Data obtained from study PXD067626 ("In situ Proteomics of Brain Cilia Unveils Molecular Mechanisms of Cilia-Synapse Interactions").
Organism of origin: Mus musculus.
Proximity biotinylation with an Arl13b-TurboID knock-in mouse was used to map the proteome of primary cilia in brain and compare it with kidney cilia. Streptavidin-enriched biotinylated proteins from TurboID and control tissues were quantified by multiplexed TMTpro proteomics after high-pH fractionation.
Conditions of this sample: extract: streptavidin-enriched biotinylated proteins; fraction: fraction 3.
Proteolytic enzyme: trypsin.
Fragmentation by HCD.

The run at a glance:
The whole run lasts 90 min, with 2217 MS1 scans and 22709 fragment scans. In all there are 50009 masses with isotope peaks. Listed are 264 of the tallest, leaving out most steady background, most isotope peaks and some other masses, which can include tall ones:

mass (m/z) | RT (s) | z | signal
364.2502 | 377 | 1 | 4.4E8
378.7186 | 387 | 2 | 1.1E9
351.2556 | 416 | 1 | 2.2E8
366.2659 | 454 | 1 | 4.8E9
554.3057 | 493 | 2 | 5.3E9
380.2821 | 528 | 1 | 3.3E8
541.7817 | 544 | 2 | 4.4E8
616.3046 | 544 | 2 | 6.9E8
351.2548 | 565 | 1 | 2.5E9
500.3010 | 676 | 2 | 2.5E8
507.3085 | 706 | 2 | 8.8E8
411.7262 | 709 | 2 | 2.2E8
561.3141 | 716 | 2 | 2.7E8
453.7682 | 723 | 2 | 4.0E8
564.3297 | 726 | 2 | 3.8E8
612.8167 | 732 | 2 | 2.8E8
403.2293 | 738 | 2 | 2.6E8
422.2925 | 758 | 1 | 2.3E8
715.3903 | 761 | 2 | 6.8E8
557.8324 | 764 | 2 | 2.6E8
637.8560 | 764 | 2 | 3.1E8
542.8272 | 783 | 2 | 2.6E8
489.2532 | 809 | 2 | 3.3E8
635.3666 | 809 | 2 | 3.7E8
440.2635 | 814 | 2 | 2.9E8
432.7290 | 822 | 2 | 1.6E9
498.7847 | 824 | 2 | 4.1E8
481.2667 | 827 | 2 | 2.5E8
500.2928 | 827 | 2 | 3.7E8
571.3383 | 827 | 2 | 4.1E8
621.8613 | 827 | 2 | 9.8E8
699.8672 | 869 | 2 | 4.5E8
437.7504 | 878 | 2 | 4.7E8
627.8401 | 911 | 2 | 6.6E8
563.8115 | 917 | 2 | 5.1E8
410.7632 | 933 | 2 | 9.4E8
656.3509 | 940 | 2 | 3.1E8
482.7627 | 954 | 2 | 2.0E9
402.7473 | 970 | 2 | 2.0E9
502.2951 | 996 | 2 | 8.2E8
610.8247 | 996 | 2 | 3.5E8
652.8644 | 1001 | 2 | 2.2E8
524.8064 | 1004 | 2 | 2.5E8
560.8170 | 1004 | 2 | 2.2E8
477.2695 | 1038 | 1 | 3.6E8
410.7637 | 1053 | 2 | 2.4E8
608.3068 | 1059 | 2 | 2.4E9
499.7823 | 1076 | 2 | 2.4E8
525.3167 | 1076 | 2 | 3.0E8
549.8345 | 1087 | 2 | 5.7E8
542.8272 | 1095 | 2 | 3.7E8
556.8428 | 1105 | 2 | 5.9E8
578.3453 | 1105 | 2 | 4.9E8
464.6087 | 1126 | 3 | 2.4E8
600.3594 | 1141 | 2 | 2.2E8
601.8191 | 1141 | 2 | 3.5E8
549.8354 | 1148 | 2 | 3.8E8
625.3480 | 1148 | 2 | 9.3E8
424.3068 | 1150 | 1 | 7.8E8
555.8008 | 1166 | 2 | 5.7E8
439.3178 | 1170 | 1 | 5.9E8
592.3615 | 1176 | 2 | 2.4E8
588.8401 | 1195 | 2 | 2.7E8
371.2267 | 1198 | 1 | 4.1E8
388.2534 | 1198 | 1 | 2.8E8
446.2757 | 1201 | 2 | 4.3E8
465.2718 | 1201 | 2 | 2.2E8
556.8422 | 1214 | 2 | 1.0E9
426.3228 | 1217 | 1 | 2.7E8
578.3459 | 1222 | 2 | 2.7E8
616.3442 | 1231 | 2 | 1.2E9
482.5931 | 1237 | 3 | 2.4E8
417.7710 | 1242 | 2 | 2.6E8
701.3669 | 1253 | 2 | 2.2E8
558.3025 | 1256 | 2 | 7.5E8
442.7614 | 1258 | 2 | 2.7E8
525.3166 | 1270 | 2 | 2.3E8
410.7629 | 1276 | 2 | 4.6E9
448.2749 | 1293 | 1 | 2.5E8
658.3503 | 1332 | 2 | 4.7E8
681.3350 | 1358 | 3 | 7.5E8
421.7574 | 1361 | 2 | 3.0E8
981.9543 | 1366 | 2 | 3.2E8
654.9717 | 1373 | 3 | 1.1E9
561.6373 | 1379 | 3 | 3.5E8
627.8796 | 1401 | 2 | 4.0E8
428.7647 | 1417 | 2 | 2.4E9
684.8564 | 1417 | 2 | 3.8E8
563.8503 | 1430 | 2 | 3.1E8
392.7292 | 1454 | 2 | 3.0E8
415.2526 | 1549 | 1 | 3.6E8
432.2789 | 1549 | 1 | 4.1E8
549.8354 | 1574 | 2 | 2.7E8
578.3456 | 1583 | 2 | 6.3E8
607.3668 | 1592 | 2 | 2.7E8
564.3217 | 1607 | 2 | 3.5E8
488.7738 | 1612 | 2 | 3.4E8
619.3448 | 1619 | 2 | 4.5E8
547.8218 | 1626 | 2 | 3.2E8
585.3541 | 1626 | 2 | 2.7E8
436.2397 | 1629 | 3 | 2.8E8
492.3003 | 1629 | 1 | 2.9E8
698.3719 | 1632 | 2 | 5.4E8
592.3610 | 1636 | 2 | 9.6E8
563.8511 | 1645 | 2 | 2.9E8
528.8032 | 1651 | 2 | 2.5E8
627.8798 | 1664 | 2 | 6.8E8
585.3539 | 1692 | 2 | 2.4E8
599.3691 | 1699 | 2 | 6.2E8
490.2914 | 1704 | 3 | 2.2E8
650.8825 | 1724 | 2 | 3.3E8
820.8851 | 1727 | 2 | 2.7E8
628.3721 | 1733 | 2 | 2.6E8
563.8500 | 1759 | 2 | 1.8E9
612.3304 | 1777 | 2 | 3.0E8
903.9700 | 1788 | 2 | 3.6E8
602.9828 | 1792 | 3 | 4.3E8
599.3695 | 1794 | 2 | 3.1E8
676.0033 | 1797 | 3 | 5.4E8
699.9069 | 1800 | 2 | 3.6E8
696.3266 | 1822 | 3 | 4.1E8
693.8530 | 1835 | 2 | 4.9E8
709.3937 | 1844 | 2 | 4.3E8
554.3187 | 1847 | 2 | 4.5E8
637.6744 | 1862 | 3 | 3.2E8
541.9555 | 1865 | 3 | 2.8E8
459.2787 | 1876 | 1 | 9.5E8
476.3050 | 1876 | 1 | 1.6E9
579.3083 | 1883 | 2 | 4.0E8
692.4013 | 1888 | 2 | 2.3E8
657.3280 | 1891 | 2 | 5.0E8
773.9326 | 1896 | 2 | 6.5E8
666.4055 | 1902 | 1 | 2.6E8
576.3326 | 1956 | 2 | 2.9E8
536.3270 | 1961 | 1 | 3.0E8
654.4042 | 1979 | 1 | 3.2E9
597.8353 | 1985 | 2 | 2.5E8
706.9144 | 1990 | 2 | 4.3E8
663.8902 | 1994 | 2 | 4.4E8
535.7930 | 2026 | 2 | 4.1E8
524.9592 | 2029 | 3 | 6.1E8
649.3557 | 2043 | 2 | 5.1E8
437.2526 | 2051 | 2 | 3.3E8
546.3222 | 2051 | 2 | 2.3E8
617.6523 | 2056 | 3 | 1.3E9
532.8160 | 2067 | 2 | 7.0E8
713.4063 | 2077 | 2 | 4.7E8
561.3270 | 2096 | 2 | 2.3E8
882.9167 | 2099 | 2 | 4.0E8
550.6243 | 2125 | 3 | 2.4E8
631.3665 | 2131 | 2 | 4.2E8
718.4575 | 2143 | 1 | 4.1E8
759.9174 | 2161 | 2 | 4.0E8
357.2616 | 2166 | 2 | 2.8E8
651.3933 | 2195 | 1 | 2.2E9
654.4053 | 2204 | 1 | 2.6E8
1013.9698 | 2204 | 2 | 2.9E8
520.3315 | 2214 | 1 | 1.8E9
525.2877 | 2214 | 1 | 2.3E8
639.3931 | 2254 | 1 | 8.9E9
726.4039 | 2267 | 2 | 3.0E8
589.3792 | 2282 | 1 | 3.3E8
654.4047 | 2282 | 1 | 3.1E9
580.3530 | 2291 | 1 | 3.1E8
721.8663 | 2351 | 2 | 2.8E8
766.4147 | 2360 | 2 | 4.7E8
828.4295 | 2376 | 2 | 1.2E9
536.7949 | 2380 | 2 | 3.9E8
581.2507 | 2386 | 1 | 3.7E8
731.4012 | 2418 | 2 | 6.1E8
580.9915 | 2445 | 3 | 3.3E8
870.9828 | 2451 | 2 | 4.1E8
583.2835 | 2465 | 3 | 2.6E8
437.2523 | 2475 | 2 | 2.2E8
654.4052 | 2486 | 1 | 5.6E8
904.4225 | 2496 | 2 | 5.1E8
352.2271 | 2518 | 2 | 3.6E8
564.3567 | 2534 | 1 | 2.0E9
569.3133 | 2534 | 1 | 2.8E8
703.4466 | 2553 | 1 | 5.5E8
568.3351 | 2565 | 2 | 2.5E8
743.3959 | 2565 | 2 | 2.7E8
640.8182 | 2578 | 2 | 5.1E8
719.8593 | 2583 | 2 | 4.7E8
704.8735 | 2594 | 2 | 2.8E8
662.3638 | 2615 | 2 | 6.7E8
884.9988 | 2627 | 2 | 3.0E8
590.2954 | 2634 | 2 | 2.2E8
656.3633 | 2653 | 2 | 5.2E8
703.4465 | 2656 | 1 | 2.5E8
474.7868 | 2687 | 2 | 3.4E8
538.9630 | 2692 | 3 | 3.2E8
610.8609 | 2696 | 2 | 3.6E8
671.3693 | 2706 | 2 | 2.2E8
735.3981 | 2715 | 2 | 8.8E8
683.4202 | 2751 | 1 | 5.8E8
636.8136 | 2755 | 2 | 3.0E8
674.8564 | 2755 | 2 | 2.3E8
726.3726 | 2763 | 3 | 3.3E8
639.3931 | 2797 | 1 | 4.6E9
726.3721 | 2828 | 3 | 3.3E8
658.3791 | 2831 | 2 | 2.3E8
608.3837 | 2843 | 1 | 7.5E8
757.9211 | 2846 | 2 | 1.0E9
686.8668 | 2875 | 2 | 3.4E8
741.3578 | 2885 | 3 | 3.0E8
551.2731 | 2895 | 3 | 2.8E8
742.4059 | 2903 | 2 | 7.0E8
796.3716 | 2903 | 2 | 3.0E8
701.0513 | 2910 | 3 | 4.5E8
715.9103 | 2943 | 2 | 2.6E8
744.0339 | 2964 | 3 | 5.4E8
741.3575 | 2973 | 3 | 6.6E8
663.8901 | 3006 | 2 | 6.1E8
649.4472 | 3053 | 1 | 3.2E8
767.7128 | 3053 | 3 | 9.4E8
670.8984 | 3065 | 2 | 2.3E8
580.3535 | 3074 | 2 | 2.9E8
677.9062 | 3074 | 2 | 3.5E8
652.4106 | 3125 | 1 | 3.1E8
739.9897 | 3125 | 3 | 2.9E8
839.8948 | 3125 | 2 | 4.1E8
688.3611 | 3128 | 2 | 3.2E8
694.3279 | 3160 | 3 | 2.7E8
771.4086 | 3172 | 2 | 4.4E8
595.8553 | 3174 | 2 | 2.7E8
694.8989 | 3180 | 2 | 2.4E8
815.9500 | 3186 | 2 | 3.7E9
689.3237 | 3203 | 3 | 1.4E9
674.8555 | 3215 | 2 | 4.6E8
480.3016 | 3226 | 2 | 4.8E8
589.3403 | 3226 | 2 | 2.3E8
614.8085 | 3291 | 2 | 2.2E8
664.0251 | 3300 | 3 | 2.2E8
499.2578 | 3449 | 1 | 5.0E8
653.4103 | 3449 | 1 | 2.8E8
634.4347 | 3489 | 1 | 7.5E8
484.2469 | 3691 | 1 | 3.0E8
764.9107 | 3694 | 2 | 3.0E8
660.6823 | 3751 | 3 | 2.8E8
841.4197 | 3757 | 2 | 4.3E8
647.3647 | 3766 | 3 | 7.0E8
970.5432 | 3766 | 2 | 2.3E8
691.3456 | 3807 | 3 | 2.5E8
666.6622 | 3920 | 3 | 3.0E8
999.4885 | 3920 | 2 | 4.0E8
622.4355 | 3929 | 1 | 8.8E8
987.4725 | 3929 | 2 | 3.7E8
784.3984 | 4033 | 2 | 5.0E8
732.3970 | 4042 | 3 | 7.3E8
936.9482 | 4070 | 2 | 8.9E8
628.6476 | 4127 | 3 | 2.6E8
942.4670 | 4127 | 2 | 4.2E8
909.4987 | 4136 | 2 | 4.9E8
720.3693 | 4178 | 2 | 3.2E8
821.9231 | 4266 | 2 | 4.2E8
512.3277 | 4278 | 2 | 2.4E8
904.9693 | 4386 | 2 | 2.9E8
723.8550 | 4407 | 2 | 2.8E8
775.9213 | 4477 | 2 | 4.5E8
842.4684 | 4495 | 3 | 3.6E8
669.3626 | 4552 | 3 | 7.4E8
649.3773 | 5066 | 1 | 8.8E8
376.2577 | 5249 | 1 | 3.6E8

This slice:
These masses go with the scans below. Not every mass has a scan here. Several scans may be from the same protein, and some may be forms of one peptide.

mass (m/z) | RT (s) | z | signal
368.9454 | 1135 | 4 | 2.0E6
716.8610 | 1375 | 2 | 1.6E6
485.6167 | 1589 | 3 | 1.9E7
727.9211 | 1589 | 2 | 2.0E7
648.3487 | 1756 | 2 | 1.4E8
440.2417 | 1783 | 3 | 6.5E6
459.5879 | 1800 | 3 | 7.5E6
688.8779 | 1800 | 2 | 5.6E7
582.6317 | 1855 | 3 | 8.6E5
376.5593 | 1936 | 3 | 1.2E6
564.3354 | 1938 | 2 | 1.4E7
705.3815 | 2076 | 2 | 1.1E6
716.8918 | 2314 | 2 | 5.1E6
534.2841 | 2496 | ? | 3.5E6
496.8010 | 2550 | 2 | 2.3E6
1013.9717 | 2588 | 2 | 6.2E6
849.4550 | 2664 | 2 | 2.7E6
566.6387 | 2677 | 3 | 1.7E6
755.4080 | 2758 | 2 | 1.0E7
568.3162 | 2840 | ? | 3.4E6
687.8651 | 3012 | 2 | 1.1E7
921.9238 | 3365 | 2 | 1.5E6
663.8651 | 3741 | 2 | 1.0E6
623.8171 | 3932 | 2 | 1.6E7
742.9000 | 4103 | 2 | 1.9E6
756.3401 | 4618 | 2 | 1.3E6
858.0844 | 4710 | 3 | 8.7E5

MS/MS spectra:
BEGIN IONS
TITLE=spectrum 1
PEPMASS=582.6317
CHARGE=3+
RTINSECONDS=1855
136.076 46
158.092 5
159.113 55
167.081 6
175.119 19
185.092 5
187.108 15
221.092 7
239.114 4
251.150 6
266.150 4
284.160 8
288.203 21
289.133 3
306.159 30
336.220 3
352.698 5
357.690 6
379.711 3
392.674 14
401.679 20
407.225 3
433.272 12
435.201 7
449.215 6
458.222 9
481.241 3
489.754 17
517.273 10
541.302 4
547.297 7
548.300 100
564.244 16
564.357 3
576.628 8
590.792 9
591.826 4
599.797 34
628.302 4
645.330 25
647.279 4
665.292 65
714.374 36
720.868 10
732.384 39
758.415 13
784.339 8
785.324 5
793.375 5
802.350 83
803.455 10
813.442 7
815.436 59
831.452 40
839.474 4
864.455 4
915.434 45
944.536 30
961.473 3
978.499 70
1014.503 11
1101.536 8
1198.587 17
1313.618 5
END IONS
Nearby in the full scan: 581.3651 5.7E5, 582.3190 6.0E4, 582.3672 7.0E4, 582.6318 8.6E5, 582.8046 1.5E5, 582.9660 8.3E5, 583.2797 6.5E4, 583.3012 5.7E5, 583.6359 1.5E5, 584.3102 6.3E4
Matched peaks:
548.300: b2
802.350: y6
665.292: y5
159.113: internal SV-CO
915.434: y7
831.452: b5
732.384: b4
714.374: b4-H2O
599.797: y10^2
944.536: b6
306.159: y2
401.679: y6^2
175.119: y1
1198.587: y10
564.244: y4
187.108: internal SV
392.674: y6-H2O^2
433.272: b1
1014.503: y8
803.455: a5
720.868: b10^2
590.792: y10-H2O^2
458.222: y7^2
784.339: y6-H2O
284.160: internal PSV
576.628: prec-H2O^3
1101.536: y9
435.201: y3
813.442: b5-H2O
167.081: internal PS-H2O
251.150: internal LH
449.215: y7-H2O^2
1313.618: y11
785.324: y6-NH3
185.092: internal PS
158.092: y1-NH3
541.302: b7^2
266.150: internal PSV-H2O
591.826: b8^2
647.279: y5-H2O
239.114: internal HT
289.133: y2-NH3
481.241: internal LHTE
Shortlist:
  (tmtpro)-QDPSVLHTEEMR (0.99)
Source protein: Hsc70-interacting protein (St13, Q99L47)

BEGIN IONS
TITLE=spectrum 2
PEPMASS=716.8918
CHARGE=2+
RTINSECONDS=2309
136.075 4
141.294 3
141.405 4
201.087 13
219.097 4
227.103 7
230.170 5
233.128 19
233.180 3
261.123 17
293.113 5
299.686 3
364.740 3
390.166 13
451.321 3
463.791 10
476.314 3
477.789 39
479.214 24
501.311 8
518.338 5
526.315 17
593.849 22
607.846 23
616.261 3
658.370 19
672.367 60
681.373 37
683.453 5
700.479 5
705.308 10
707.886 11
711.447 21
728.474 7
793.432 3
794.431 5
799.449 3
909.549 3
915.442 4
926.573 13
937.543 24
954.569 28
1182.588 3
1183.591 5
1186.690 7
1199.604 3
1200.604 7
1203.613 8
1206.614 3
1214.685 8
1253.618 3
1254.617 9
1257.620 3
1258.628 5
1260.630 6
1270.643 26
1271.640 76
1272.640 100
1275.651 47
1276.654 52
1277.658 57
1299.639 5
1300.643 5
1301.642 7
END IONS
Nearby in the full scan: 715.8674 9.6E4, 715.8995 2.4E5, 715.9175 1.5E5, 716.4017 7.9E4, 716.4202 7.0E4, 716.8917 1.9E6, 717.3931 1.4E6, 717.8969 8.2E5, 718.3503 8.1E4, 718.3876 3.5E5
Matched peaks:
672.367: b9^2
477.789: b6^2
954.569: b6
937.543: b6-NH3
479.214: y4
607.846: b8^2
711.447: b4-NH3
526.315: b7^2
201.087: y2-H2O
390.166: internal EPY
926.573: a6
707.886: prec-H2O^2
705.308: y6
501.311: b2-NH3
1214.685: b8
728.474: b4
1186.690: a8
700.479: a4
518.338: b2
915.442: y8
136.075: immonium Y
219.097: y2
616.261: internal PEPYE
Shortlist:
  (tmtpro)-GRPLPEPYEA (0.99)
Source protein: Lethal(2) giant larvae protein homolog 1 (Llgl1, Q80Y17)

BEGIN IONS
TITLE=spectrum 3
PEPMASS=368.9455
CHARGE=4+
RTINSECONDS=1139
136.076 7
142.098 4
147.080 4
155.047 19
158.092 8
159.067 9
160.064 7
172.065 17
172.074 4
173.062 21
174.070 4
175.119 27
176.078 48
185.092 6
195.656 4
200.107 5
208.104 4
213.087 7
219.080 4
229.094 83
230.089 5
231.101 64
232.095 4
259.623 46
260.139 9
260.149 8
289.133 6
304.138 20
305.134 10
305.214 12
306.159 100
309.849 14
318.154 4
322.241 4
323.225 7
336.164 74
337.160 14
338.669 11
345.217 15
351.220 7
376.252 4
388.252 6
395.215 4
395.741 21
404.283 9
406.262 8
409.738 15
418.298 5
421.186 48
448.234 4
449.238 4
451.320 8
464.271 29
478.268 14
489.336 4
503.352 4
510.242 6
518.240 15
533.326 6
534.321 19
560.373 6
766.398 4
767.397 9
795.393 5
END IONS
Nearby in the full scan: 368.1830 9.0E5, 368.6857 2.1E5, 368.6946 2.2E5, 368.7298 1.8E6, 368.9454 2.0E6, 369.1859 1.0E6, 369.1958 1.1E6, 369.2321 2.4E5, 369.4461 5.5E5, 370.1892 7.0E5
Matched peaks:
306.159: y2
421.186: y3
259.623: y4^2
175.119: y1
409.738: b4^2
518.240: y4
345.217: b3^2
478.268: b5^2
305.214: whole tag
158.092: y1-NH3
533.326: b2
289.133: y2-NH3
418.298: b1
Shortlist:
  (tmtpro)-IDREHPDMR (0.99)
Source protein: Secernin-3 (Scrn3, Q3TMH2)

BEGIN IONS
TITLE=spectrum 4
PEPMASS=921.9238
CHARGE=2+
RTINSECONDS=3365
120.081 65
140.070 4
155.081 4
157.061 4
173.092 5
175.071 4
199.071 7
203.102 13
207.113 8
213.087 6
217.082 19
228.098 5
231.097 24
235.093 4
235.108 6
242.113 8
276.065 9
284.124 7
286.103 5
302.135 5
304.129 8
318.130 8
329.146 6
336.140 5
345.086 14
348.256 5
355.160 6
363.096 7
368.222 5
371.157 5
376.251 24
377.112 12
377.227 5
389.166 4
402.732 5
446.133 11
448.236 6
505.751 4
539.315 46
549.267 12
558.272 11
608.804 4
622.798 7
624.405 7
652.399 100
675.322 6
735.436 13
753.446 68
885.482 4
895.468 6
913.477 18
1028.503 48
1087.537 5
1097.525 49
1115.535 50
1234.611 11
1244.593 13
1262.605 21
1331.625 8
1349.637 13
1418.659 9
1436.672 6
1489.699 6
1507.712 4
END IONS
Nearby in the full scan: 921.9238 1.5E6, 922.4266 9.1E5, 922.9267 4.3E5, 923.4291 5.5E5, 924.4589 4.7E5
Matched peaks:
652.399: b3
753.446: b4
120.081: immonium F
1115.535: b7
1097.525: b7-H2O
1028.503: b6
539.315: b2
376.251: b1
231.097: internal TE
1262.605: b8
217.082: y2-H2O
913.477: b5
345.086: internal C(cam)DS-H2O
1349.637: b9
203.102: internal TE-CO
735.436: b4-H2O
1244.593: b8-H2O
377.112: internal TC(cam)D
1234.611: a8
276.065: internal C(cam)D
1418.659: b10-H2O
207.113: internal SF-CO
1331.625: b9-H2O
318.130: y3-H2O
624.405: a3
363.096: internal C(cam)DS
284.124: internal ATE-H2O
235.108: internal SF
1436.672: b10
1489.699: b11-H2O
213.087: internal TE-H2O
895.468: b5-H2O
173.092: internal AT
336.140: y3
1087.537: a7
302.135: internal ATE
348.256: a1
885.482: a5
155.081: internal AT-H2O
235.093: y2
389.166: y4-H2O
175.071: internal SS
157.061: internal SS-H2O
1507.712: b11
Shortlist:
  (tmtpro)-AYITC(cam)DSFSSATES (0.99)
Source protein: Reticulon-4 (Rtn4, Q99P72)

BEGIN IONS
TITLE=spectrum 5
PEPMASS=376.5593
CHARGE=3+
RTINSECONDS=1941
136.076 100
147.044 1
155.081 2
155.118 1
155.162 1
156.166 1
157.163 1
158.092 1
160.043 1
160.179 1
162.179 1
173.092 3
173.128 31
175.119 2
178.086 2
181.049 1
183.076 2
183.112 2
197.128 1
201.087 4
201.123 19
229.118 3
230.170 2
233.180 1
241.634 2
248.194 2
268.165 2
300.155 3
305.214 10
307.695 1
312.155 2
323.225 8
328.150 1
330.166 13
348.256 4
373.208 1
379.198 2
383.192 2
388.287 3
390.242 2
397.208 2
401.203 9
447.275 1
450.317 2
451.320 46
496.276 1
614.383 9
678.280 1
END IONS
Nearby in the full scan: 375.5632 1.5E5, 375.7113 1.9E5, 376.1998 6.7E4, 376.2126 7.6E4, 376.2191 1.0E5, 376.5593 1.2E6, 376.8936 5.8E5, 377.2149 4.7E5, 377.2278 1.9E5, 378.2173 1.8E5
Matched peaks:
136.076: immonium Y
451.320: y1
173.128: a2
201.123: b2
330.166: b3
305.214: whole tag
614.383: y2
401.203: b4
201.087: internal EA
300.155: internal VEA
173.092: internal EA-CO
229.118: internal VE
383.192: b4-H2O
312.155: b3-H2O
183.076: internal EA-H2O
183.112: b2-H2O
496.276: b5-H2O
373.208: a4
307.695: y2^2
Shortlist:
  TVEALYK(tmtpro) (0.95)
Source protein: Solute carrier family 25 member 3 (Slc25a3, Q8VEM8)

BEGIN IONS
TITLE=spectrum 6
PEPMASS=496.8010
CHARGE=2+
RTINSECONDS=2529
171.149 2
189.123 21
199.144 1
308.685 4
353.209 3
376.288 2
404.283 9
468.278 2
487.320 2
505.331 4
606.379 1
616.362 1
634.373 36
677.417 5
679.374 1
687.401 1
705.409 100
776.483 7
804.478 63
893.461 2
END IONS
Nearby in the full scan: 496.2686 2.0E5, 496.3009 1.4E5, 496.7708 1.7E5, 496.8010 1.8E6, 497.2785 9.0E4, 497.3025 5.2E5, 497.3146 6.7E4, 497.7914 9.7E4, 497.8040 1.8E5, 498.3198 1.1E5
Matched peaks:
705.409: b4
804.478: b5
634.373: b3
189.123: y2
404.283: b1
776.483: a5
677.417: a4
505.331: b2
171.149: internal VV-CO
487.320: b2-H2O
376.288: a1
606.379: a3
199.144: internal VV
616.362: b3-H2O
687.401: b4-H2O
Shortlist:
  (tmtpro)-VTEAVVA (0.98)
Source protein: Reticulon-4 (Rtn4, Q99P72)

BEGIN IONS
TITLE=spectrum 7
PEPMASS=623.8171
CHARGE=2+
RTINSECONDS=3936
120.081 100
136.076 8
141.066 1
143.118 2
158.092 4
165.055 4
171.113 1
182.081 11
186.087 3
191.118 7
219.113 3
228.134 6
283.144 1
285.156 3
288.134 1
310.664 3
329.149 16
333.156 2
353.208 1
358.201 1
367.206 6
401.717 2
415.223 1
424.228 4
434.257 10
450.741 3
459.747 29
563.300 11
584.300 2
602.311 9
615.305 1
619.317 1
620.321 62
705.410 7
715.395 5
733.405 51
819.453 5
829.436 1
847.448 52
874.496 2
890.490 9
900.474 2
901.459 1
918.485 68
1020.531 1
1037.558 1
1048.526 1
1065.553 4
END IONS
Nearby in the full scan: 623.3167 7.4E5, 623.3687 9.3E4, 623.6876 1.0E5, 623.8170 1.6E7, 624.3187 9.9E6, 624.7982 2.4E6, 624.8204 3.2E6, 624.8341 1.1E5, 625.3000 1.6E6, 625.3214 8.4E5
Matched peaks:
120.081: immonium F
918.485: b6
620.321: b3
847.448: b5
733.405: b4
329.149: y2
182.081: y1
563.300: b2
434.257: b1
602.311: b3-H2O
890.490: a6
136.076: immonium Y
705.410: a4
191.118: internal AF-CO
228.134: internal LN
715.395: b4-H2O
819.453: a5
1065.553: b7
158.092: internal NA-CO
285.156: internal GLN
219.113: internal AF
186.087: internal NA
900.474: b6-H2O
143.118: internal GL-CO
333.156: internal NAF
1037.558: a7
171.113: internal GL
1048.526: b7-NH3
901.459: b6-NH3
829.436: b5-H2O
615.305: prec-NH3^2
Shortlist:
  (tmtpro)-EEGLNAFY (0.99)
Source protein: Solute carrier family 25 member 3 (Slc25a3, Q8VEM8)

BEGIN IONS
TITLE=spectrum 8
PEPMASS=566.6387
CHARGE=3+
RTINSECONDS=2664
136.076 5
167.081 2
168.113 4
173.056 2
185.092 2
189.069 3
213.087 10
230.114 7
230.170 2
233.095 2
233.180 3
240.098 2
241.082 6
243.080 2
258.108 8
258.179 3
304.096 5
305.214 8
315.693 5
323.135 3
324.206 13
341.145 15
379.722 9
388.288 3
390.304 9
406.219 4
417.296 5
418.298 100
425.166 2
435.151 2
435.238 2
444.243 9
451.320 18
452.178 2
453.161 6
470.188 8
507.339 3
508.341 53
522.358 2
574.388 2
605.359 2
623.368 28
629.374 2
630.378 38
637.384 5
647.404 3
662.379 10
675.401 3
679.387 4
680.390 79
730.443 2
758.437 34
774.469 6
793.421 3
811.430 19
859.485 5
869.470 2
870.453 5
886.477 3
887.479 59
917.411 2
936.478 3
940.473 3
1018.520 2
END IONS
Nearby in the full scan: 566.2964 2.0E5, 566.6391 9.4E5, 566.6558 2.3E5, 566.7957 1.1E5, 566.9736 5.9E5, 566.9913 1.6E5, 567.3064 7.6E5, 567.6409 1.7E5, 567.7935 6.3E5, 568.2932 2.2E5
Matched peaks:
418.298: b1
680.390: y4
887.479: b5
508.341: y2
630.378: b3
758.437: b4
623.368: y3
811.430: y5
451.320: y1
341.145: internal PDQ
662.379: y4-H2O
213.087: internal PD
390.304: a1
470.188: internal PDQE
258.108: internal QE
305.214: whole tag
230.114: internal QE-CO
870.453: b5-NH3
304.096: internal MGD
859.485: a5
406.219: y5^2
940.473: y6
189.069: internal MG
793.421: y5-H2O
605.359: y3-H2O
730.443: a4
1018.520: b6
173.056: internal GD
869.470: b5-H2O
185.092: internal PD-CO
240.098: internal QE-H2O
Shortlist:
  (tmtpro)-LPDQEMGDGK(tmtpro) (0.99)
Source protein: Brefeldin A-inhibited guanine nucleotide-exchange protein 2 (Arfgef2, A2A5R2)

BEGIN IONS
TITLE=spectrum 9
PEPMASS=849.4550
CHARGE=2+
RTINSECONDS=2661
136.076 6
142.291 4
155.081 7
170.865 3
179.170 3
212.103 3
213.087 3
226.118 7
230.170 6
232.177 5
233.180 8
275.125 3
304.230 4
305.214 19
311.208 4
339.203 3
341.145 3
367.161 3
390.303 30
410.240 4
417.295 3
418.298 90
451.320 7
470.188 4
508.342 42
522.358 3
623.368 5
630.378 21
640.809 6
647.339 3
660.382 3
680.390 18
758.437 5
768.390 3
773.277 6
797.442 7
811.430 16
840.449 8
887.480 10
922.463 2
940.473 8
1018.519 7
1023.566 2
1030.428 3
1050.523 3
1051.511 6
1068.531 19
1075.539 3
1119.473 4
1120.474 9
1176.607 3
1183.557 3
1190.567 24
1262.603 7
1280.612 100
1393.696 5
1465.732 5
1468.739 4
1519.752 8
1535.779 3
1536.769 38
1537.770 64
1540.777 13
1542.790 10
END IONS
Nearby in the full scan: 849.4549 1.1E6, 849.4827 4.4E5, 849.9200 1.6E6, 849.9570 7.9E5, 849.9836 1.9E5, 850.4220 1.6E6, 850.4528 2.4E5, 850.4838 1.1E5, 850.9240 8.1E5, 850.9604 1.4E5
The same neutral mass as scan 8, in a different charge state and at about the same time. Shared peaks include that scan's b5, b6, y1, y2, y3, y4, y5 and y6.
Matched peaks:
1280.612: y9
418.298: b1
508.342: y2
390.303: a1
1190.567: b8
630.378: b3
305.214: whole tag
1068.531: y7
680.390: y4
811.430: y5
887.480: b5
840.449: prec-H2O^2
940.473: y6
451.320: y1
1262.603: y9-H2O
1018.519: b6
1051.511: y7-NH3
640.809: y9^2
623.368: y3
758.437: b4
470.188: internal PDQE
341.145: internal PDQ
1183.557: y8
213.087: internal PD
1050.523: y7-H2O
1075.539: b7
922.463: y6-H2O
Shortlist:
  (tmtpro)-LPDQEMGDGK(tmtpro) (0.99)
Source protein: Brefeldin A-inhibited guanine nucleotide-exchange protein 2 (Arfgef2, A2A5R2)

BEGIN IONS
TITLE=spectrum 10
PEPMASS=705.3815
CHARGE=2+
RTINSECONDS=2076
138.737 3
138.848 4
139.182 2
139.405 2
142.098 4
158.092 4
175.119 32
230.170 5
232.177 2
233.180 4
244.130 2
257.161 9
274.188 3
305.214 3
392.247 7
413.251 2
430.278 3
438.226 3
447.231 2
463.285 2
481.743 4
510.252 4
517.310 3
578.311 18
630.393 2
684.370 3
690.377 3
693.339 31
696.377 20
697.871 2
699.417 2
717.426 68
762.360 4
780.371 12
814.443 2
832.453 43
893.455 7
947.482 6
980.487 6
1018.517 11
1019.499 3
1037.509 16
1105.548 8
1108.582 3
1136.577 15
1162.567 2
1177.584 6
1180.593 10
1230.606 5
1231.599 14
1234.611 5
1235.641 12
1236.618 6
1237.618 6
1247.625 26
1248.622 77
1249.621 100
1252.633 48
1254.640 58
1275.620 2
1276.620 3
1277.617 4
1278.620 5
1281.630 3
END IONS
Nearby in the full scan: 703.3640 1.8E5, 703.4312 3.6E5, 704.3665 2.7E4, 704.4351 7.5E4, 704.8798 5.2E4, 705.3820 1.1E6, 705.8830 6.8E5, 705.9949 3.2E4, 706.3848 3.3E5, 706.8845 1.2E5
Matched peaks:
717.426: y7
832.453: y8
175.119: y1
693.339: b4
696.377: prec-H2O^2
578.311: b3
1037.509: b8
1136.577: b9
1235.641: b10
780.371: b5
1018.517: y10
257.161: y2-NH3
392.247: b1
893.455: b6
947.482: y9
980.487: b7
762.360: b5-H2O
158.092: y1-NH3
430.278: y4
1019.499: b8-H2O
517.310: y5
305.214: whole tag
1108.582: a9
274.188: y2
463.285: b2
630.393: y6
699.417: y7-H2O
244.130: internal SGV
814.443: y8-H2O
413.251: y4-NH3
Shortlist:
  (tmtpro)-SADDSLSGVVR (0.99)
Source protein: Lethal(2) giant larvae protein homolog 1 (Llgl1, Q80Y17)

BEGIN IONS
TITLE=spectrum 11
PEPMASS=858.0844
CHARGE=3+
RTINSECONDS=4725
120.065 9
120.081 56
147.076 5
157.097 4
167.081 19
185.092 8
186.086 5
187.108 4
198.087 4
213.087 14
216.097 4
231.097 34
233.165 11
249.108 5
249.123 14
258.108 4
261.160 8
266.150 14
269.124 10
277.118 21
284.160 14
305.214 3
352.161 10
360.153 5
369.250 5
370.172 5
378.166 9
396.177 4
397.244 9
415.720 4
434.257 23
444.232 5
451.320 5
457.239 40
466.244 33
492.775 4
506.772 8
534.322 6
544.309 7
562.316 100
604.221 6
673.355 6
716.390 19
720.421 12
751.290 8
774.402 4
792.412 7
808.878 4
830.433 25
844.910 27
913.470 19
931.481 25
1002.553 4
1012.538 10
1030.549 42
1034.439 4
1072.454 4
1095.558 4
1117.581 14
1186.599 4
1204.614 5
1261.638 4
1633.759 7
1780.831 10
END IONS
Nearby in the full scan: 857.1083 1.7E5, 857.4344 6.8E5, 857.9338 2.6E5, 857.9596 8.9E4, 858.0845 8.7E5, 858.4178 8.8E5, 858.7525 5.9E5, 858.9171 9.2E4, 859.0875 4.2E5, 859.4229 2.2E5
Matched peaks:
562.316: b2
120.081: immonium F
1030.549: b7
231.097: y2-H2O
830.433: b5
931.481: b6
434.257: b1
277.118: internal FE
716.390: b4
913.470: b6-H2O
167.081: internal PS-H2O
284.160: internal PSV
266.150: internal PSV-H2O
249.123: internal FE-CO
1117.581: b8
233.165: internal LF-CO
269.124: internal PGN
1012.538: b7-H2O
1780.831: b14
397.244: internal PSVL
378.166: y3-H2O
120.065: y1
261.160: internal LF
185.092: internal PS
792.412: y7
544.309: b2-H2O
1633.759: b13
673.355: internal PSVLFE
534.322: a2
1204.614: b9
249.108: y2
360.153: internal DFP
370.172: internal PGNT
186.086: internal GQ
396.177: y3
1186.599: b9-H2O
774.402: y7-H2O
1261.638: b10
258.108: internal QE
198.087: internal NT-H2O
157.097: internal PS-CO
216.097: internal NT
187.108: internal VS
1002.553: a7
305.214: whole tag
Shortlist:
  (tmtpro)-EQPGNTVSSGQEDFPSVLFET (0.99)
Source protein: Reticulon-4 (Rtn4, Q99P72)

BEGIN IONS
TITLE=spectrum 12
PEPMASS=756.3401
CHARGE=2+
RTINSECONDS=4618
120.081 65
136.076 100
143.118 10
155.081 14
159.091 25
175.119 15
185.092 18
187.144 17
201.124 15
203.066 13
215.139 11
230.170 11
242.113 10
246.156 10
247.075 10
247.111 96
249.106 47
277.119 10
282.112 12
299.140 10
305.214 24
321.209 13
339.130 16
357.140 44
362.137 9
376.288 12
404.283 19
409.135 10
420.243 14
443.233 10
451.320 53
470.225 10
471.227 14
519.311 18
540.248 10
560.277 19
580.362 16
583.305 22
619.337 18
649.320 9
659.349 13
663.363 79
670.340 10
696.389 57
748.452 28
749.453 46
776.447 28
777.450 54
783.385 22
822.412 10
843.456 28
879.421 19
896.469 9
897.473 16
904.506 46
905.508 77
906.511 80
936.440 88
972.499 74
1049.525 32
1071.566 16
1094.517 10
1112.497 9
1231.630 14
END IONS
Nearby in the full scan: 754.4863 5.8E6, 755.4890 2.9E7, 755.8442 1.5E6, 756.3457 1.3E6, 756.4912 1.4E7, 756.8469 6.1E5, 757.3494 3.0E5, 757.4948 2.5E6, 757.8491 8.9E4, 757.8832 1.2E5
Matched peaks: none
Shortlist: unknown

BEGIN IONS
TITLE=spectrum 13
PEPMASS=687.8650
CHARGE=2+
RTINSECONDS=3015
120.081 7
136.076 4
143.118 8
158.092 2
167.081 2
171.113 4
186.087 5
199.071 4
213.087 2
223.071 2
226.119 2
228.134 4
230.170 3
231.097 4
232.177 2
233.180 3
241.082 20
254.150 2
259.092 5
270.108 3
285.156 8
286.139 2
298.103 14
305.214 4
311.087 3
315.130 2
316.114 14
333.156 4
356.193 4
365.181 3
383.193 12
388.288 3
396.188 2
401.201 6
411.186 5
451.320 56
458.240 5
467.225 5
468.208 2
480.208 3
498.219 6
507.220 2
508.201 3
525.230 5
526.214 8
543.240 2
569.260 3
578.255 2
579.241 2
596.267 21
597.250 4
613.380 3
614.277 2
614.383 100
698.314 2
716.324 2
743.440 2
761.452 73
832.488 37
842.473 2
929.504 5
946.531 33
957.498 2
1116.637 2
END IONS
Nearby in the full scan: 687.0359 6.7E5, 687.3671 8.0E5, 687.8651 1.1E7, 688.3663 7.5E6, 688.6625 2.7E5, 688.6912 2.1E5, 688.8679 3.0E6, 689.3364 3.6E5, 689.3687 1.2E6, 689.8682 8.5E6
Matched peaks:
614.383: y2
761.452: y3
451.320: y1
832.488: y4
946.531: y5
596.267: b6-H2O
241.082: b2-H2O
298.103: b3-H2O
316.114: b3
143.118: internal GL-CO
526.214: b5-NH3
285.156: internal GLN
120.081: immonium F
525.230: b5-H2O
259.092: b2
186.087: internal NA
929.504: y5-NH3
411.186: b4-H2O
356.193: internal GLNA
231.097: a2
333.156: internal NAF
228.134: internal LN
136.076: immonium Y
171.113: internal GL
305.214: whole tag
597.250: b6-NH3
1116.637: y7
158.092: internal NA-CO
614.277: b6
543.240: b5
743.440: y3-H2O
Shortlist:
  EEGLNAFYK(tmtpro) (0.99)
Source protein: Solute carrier family 25 member 3 (Slc25a3, Q8VEM8)

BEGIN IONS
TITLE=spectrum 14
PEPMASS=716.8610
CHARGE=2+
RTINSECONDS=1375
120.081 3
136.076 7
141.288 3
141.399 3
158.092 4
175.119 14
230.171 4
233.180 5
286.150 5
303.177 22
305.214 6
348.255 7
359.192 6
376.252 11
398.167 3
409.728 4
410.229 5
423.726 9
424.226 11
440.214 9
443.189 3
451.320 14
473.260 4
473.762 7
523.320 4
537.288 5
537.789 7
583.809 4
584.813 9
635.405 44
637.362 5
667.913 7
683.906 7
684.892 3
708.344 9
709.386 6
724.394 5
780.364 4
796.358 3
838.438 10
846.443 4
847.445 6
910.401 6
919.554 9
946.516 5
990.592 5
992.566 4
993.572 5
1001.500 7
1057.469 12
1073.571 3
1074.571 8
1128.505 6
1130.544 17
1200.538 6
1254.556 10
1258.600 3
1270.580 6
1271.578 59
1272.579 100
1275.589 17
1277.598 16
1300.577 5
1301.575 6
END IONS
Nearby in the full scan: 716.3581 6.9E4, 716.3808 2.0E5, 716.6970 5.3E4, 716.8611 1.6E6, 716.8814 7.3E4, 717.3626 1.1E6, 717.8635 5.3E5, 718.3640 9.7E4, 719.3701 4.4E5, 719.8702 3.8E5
Matched peaks:
303.177: y2
1130.544: b7
175.119: y1
1057.469: y8
376.252: b1
838.438: b5
708.344: prec-NH3^2
348.255: a1
136.076: immonium Y
1001.500: b6
305.214: whole tag
910.401: y7
286.150: y2-NH3
724.394: b4
637.362: b3
158.092: y1-NH3
523.320: b2
120.081: immonium F
796.358: y6
1258.600: b8
Shortlist:
  (tmtpro)-AFNSNYEQR (0.99)
Source protein: Brefeldin A-inhibited guanine nucleotide-exchange protein 2 (Arfgef2, A2A5R2)

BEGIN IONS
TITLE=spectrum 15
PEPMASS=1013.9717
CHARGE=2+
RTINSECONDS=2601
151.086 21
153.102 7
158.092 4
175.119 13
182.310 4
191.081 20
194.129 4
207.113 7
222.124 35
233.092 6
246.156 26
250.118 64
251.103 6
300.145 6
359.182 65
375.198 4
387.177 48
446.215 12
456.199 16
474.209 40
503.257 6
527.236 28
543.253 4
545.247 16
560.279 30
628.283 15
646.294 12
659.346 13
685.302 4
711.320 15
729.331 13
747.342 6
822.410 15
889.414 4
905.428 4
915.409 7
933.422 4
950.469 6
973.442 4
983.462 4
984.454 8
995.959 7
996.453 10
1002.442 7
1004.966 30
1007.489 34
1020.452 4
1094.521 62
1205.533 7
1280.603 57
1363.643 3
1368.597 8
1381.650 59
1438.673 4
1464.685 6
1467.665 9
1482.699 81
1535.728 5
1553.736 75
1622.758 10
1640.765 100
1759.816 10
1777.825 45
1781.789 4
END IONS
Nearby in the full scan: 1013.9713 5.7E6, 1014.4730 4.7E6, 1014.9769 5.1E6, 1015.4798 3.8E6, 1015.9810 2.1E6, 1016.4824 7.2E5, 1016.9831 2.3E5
Matched peaks: none
Shortlist: not identified

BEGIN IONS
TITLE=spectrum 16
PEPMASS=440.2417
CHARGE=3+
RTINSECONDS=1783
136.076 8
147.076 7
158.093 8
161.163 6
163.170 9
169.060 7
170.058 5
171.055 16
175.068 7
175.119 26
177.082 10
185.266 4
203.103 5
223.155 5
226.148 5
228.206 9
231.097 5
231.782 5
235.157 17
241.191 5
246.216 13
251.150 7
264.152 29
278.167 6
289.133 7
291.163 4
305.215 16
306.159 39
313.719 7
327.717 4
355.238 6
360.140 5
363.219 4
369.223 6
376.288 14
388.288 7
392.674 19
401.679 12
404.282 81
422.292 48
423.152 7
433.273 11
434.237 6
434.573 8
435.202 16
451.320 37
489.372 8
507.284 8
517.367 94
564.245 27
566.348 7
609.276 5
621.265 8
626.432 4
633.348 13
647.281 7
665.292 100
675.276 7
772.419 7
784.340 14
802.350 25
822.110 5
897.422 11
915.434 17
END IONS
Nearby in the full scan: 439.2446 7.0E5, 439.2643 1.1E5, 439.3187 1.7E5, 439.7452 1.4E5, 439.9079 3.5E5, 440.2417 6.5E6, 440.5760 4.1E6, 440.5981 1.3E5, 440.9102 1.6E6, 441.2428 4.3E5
Compared with scan 1, the neutral mass is about 427.17 Da lighter. Shared peaks include that scan's y1, y2, y3, y4, y5, y6, y6^2 and y7. Shifted by that mass, divided by the ion's charge: that scan's b5 to 404.282 (b1 here), b6 to 517.367 (b2 here), b7^2 to 327.717 (b3^2 here), b10^2 to 507.284 (b6^2 here).
Matched peaks:
665.292: y5
517.367: b2
404.282: b1
306.159: y2
564.245: y4
175.119: y1
802.350: y6
392.674: y6-H2O^2
915.434: y7
305.215: whole tag
435.202: y3
784.340: y6-H2O
376.288: a1
401.679: y6^2
897.422: y7-H2O
434.573: prec-H2O^3+i
489.372: a2
158.093: y1-NH3
507.284: b6^2
647.281: y5-H2O
289.133: y2-NH3
251.150: internal LH
434.237: prec-H2O^3
360.140: internal TEE
203.103: internal TE-CO
223.155: internal LH-CO
231.097: internal TE
626.432: a3
327.717: b3^2
Shortlist:
  (tmtpro)-VLHTEEMR (0.99)
Source protein: Hsc70-interacting protein (St13, Q99L47)

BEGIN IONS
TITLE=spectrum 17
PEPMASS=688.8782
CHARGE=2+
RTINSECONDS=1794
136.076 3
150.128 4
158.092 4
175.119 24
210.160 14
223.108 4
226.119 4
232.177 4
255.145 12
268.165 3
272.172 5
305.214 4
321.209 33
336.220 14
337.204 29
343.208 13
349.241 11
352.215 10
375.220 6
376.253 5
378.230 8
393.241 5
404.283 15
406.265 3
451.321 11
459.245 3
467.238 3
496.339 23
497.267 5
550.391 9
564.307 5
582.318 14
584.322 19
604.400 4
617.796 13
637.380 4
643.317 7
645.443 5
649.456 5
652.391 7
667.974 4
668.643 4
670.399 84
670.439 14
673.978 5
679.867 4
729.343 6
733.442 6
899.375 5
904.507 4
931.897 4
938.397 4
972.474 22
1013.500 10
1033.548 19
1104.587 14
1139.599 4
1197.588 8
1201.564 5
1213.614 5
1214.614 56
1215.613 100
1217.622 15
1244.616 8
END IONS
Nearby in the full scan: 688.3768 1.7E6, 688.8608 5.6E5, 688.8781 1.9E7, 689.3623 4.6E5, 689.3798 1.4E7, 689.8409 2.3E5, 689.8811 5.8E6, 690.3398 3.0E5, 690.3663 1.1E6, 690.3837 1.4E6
Matched peaks:
175.119: y1
972.474: y9
1033.548: b7
404.283: b1
1104.587: b8
343.208: y3
255.145: y2-NH3
643.317: y6
733.442: b4
272.172: y2
904.507: b6
158.092: y1-NH3
305.214: whole tag
604.400: b3
679.867: prec-NH3^2
Shortlist:
  (tmtpro)-VSLENGEAPR selected as M+1 (0.99)
Source protein: Brefeldin A-inhibited guanine nucleotide-exchange protein 2 (Arfgef2, A2A5R2)

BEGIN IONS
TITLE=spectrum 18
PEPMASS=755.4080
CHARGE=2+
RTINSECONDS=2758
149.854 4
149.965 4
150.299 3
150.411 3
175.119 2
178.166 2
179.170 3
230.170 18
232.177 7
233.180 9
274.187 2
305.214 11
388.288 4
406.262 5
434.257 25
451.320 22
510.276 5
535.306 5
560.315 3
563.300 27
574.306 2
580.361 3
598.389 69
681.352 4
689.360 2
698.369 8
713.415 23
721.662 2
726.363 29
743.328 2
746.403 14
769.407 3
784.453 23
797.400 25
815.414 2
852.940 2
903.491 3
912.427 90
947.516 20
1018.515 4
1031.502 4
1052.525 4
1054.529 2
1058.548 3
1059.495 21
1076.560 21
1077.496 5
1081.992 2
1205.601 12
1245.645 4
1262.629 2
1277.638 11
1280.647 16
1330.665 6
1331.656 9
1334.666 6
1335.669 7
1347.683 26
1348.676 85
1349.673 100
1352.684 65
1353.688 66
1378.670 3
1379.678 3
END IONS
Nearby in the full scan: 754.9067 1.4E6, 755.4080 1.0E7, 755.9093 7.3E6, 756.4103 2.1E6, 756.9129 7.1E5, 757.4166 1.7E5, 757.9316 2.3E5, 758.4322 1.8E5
Matched peaks:
912.427: b5
598.389: y2
726.363: b3
563.300: b2
434.257: b1
797.400: b4
713.415: y3
784.453: y4
451.320: y1
1059.495: b6
1076.560: y6
947.516: y5
746.403: prec-H2O^2
305.214: whole tag
698.369: a3
535.306: a2
406.262: a1
1031.502: a6
769.407: a4
1058.548: y6-H2O
Shortlist:
  (tmtpro)-EEYADFK(tmtpro) (0.99)
Source protein: Reticulon-4 (Rtn4, Q99P72)

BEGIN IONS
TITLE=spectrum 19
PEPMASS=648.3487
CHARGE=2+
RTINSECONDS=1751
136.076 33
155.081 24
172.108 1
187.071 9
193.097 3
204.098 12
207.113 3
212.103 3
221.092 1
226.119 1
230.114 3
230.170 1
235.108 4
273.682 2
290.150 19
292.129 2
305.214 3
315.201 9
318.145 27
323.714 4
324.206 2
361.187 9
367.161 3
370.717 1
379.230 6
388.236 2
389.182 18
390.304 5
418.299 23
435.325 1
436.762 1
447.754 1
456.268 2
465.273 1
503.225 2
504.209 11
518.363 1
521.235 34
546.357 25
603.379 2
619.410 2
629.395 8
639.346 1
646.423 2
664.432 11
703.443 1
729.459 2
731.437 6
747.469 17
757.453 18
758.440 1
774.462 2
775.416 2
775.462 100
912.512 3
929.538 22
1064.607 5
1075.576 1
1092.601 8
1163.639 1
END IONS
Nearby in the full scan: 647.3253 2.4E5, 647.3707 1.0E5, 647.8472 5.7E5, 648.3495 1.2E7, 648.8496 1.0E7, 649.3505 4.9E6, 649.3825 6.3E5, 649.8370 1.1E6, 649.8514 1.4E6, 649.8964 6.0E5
Matched peaks:
775.462: b4
521.235: y5
136.076: immonium Y
318.145: internal PGY
546.357: b2
155.081: internal PG
418.299: b1
929.538: b6
757.453: b4-H2O
389.182: internal PGYA
747.469: a4
204.098: y2
504.209: y5-NH3
187.071: y2-NH3
1092.601: b7
629.395: b3-H2O
1064.607: a7
390.304: a1
235.108: internal YA
207.113: internal YA-CO
230.114: internal QT
912.512: b6-NH3
367.161: y3
212.103: internal QT-H2O
305.214: whole tag
193.097: internal GY-CO
619.410: a3
292.129: internal GYA
226.119: internal QP
758.440: b4-NH3
1075.576: b7-NH3
1163.639: b8
518.363: a2
639.346: prec-H2O^2
221.092: internal GY
Shortlist:
  (tmtpro)-IQTQPGYAN (0.99)
Source protein: Solute carrier family 25 member 3 (Slc25a3, Q8VEM8)

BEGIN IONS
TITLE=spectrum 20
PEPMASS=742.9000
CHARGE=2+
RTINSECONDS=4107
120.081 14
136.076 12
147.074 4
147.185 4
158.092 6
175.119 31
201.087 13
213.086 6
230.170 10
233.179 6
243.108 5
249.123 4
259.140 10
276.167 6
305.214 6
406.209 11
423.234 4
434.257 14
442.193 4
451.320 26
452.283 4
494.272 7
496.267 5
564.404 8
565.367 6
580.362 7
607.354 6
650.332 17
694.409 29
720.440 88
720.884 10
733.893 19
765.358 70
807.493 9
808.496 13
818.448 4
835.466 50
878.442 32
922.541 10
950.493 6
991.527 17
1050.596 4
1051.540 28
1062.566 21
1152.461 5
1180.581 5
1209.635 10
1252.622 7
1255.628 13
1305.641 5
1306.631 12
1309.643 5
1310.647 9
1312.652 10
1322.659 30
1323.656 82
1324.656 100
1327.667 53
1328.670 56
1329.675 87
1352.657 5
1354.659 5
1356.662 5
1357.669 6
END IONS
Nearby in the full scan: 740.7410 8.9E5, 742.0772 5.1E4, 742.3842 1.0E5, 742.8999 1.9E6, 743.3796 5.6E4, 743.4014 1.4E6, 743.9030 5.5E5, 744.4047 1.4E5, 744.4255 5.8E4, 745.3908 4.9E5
Matched peaks:
720.440: y6
765.358: b4
835.466: y7
878.442: b5
175.119: y1
1051.540: y9
1062.566: b7
733.893: prec-H2O^2
650.332: b3
991.527: b6
120.081: immonium F
434.257: b1
406.209: y3-NH3
1209.635: b8
259.140: y2-NH3
494.272: y4
158.092: y1-NH3
305.214: whole tag
276.167: y2
607.354: y5
950.493: y8
818.448: y7-NH3
249.123: internal FT
423.234: y3
Shortlist:
  (tmtpro)-ETDDILAFTR (0.99)
Source protein: Zinc transporter ZIP12 (Slc39a12, Q5FWH7)

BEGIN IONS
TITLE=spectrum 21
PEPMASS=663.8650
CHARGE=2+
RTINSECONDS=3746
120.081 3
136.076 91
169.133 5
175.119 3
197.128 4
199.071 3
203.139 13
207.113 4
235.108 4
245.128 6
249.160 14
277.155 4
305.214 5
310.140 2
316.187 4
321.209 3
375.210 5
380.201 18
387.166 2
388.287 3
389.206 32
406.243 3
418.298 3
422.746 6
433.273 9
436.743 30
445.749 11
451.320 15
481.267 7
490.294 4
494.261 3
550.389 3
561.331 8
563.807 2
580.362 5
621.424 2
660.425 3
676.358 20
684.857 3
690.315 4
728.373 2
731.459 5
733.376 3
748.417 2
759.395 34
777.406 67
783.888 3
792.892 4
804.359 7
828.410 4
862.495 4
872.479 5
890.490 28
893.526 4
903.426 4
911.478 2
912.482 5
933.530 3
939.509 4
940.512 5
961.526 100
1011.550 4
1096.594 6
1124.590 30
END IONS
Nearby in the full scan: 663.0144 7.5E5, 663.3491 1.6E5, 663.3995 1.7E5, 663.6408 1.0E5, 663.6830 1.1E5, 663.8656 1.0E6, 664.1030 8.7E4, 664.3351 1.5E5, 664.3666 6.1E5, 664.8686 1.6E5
Matched peaks:
961.526: b7
136.076: immonium Y
777.406: b5
759.395: b5-H2O
1124.590: b8
890.490: b6
676.358: b4
249.160: internal YI-CO
203.139: y2
433.273: b1
561.331: b3
1096.594: a8
305.214: whole tag
872.479: b6-H2O
277.155: internal YI
862.495: a6
490.294: b2
235.108: internal AY
207.113: internal AY-CO
933.530: a7
Shortlist:
  (tmtpro)-QGADTLAYIA (0.99)
Source protein: Metaxin (Mtx3, D3YTP3)

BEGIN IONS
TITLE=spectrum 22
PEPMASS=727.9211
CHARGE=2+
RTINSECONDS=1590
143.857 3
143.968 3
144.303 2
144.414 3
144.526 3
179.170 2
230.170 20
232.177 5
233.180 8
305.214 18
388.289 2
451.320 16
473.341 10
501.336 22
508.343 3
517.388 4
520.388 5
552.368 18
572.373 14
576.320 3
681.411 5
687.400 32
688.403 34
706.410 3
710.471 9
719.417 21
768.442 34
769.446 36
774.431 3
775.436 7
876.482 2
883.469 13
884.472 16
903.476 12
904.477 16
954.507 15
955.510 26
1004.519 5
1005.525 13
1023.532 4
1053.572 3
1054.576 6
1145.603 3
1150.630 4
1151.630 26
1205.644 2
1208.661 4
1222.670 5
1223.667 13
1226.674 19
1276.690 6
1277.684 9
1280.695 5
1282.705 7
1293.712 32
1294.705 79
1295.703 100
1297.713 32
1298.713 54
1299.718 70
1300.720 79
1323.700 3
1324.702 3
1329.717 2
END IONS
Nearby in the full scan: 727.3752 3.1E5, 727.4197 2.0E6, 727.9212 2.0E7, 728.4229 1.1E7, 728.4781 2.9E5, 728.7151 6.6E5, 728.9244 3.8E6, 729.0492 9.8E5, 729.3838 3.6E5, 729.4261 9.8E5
Matched peaks:
768.442: y4
687.400: b4
501.336: b2
552.368: y2
305.214: whole tag
451.320: y1
954.507: y6
572.373: b3
883.469: y5
903.476: b6
473.341: a2
1004.519: b7
681.411: y3
774.431: b5
1053.572: y7
Shortlist:
  (tmtpro)-PVADSETK(tmtpro) (0.99)
Source protein: Excitatory amino acid transporter 1 (Slc1a3, P56564)

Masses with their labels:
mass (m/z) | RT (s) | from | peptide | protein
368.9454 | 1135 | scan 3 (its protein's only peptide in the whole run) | (tmtpro)-IDREHPDMR | Scrn3 (rests on one peptide)
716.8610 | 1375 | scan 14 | (tmtpro)-AFNSNYEQR | Arfgef2
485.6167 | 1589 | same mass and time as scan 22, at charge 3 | (tmtpro)-PVADSETK(tmtpro) | Slc1a3
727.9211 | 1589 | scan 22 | (tmtpro)-PVADSETK(tmtpro) | Slc1a3
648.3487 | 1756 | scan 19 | (tmtpro)-IQTQPGYAN | Slc25a3
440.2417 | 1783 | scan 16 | (tmtpro)-VLHTEEMR | St13
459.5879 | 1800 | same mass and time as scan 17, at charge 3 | (tmtpro)-VSLENGEAPR selected as M+1 | Arfgef2
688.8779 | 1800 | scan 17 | (tmtpro)-VSLENGEAPR selected as M+1 | Arfgef2
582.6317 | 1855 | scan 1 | (tmtpro)-QDPSVLHTEEMR | St13
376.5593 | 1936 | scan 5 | TVEALYK(tmtpro) | Slc25a3
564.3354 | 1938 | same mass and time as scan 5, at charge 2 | TVEALYK(tmtpro) | Slc25a3
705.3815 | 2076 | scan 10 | (tmtpro)-SADDSLSGVVR | Llgl1
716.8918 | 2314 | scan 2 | (tmtpro)-GRPLPEPYEA | Llgl1
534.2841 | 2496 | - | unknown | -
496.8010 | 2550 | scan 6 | (tmtpro)-VTEAVVA | Rtn4
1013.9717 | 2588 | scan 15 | unknown | -
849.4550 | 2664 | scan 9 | (tmtpro)-LPDQEMGDGK(tmtpro) | Arfgef2
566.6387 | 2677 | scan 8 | (tmtpro)-LPDQEMGDGK(tmtpro) | Arfgef2
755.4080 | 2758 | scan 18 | (tmtpro)-EEYADFK(tmtpro) | Rtn4
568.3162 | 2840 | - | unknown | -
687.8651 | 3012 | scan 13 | EEGLNAFYK(tmtpro) | Slc25a3
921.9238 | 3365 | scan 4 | (tmtpro)-AYITC(cam)DSFSSATES | Rtn4
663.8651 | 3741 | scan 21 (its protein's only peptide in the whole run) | (tmtpro)-QGADTLAYIA | Mtx3 (rests on one peptide)
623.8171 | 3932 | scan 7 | (tmtpro)-EEGLNAFY | Slc25a3
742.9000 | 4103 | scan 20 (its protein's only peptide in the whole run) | (tmtpro)-ETDDILAFTR | Slc39a12 (rests on one peptide)
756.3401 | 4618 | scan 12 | unknown | -
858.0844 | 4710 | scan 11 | (tmtpro)-EQPGNTVSSGQEDFPSVLFET | Rtn4

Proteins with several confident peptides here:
- Scans 1 and 16: 2 peptides of Hsc70-interacting protein (St13, Q99L47). These scans cover residues 18-29 of its 371 residues.
- Scans 2 and 10: 2 peptides of Lethal(2) giant larvae protein homolog 1 (Llgl1, Q80Y17). These scans cover residues 713-723 and 799-808 of its 1036 residues.
- Scans 4, 6, 11 and 18: 4 peptides of Reticulon-4 (Rtn4, Q99P72). These scans cover residues 195-215, 365-371, 440-453 and 516-522 of its 1162 residues.
- Scans 5, 7, 13 and 19: 4 peptides of Solute carrier family 25 member 3 (Slc25a3, Q8VEM8). These scans cover residues 185-193, 205-213 and 236-242 of its 357 residues.
- Scans 8, 9, 14 and 17: 3 peptides of Brefeldin A-inhibited guanine nucleotide-exchange protein 2 (Arfgef2, A2A5R2). These scans cover residues 263-272, 603-612 and 1634-1642 of its 1792 residues.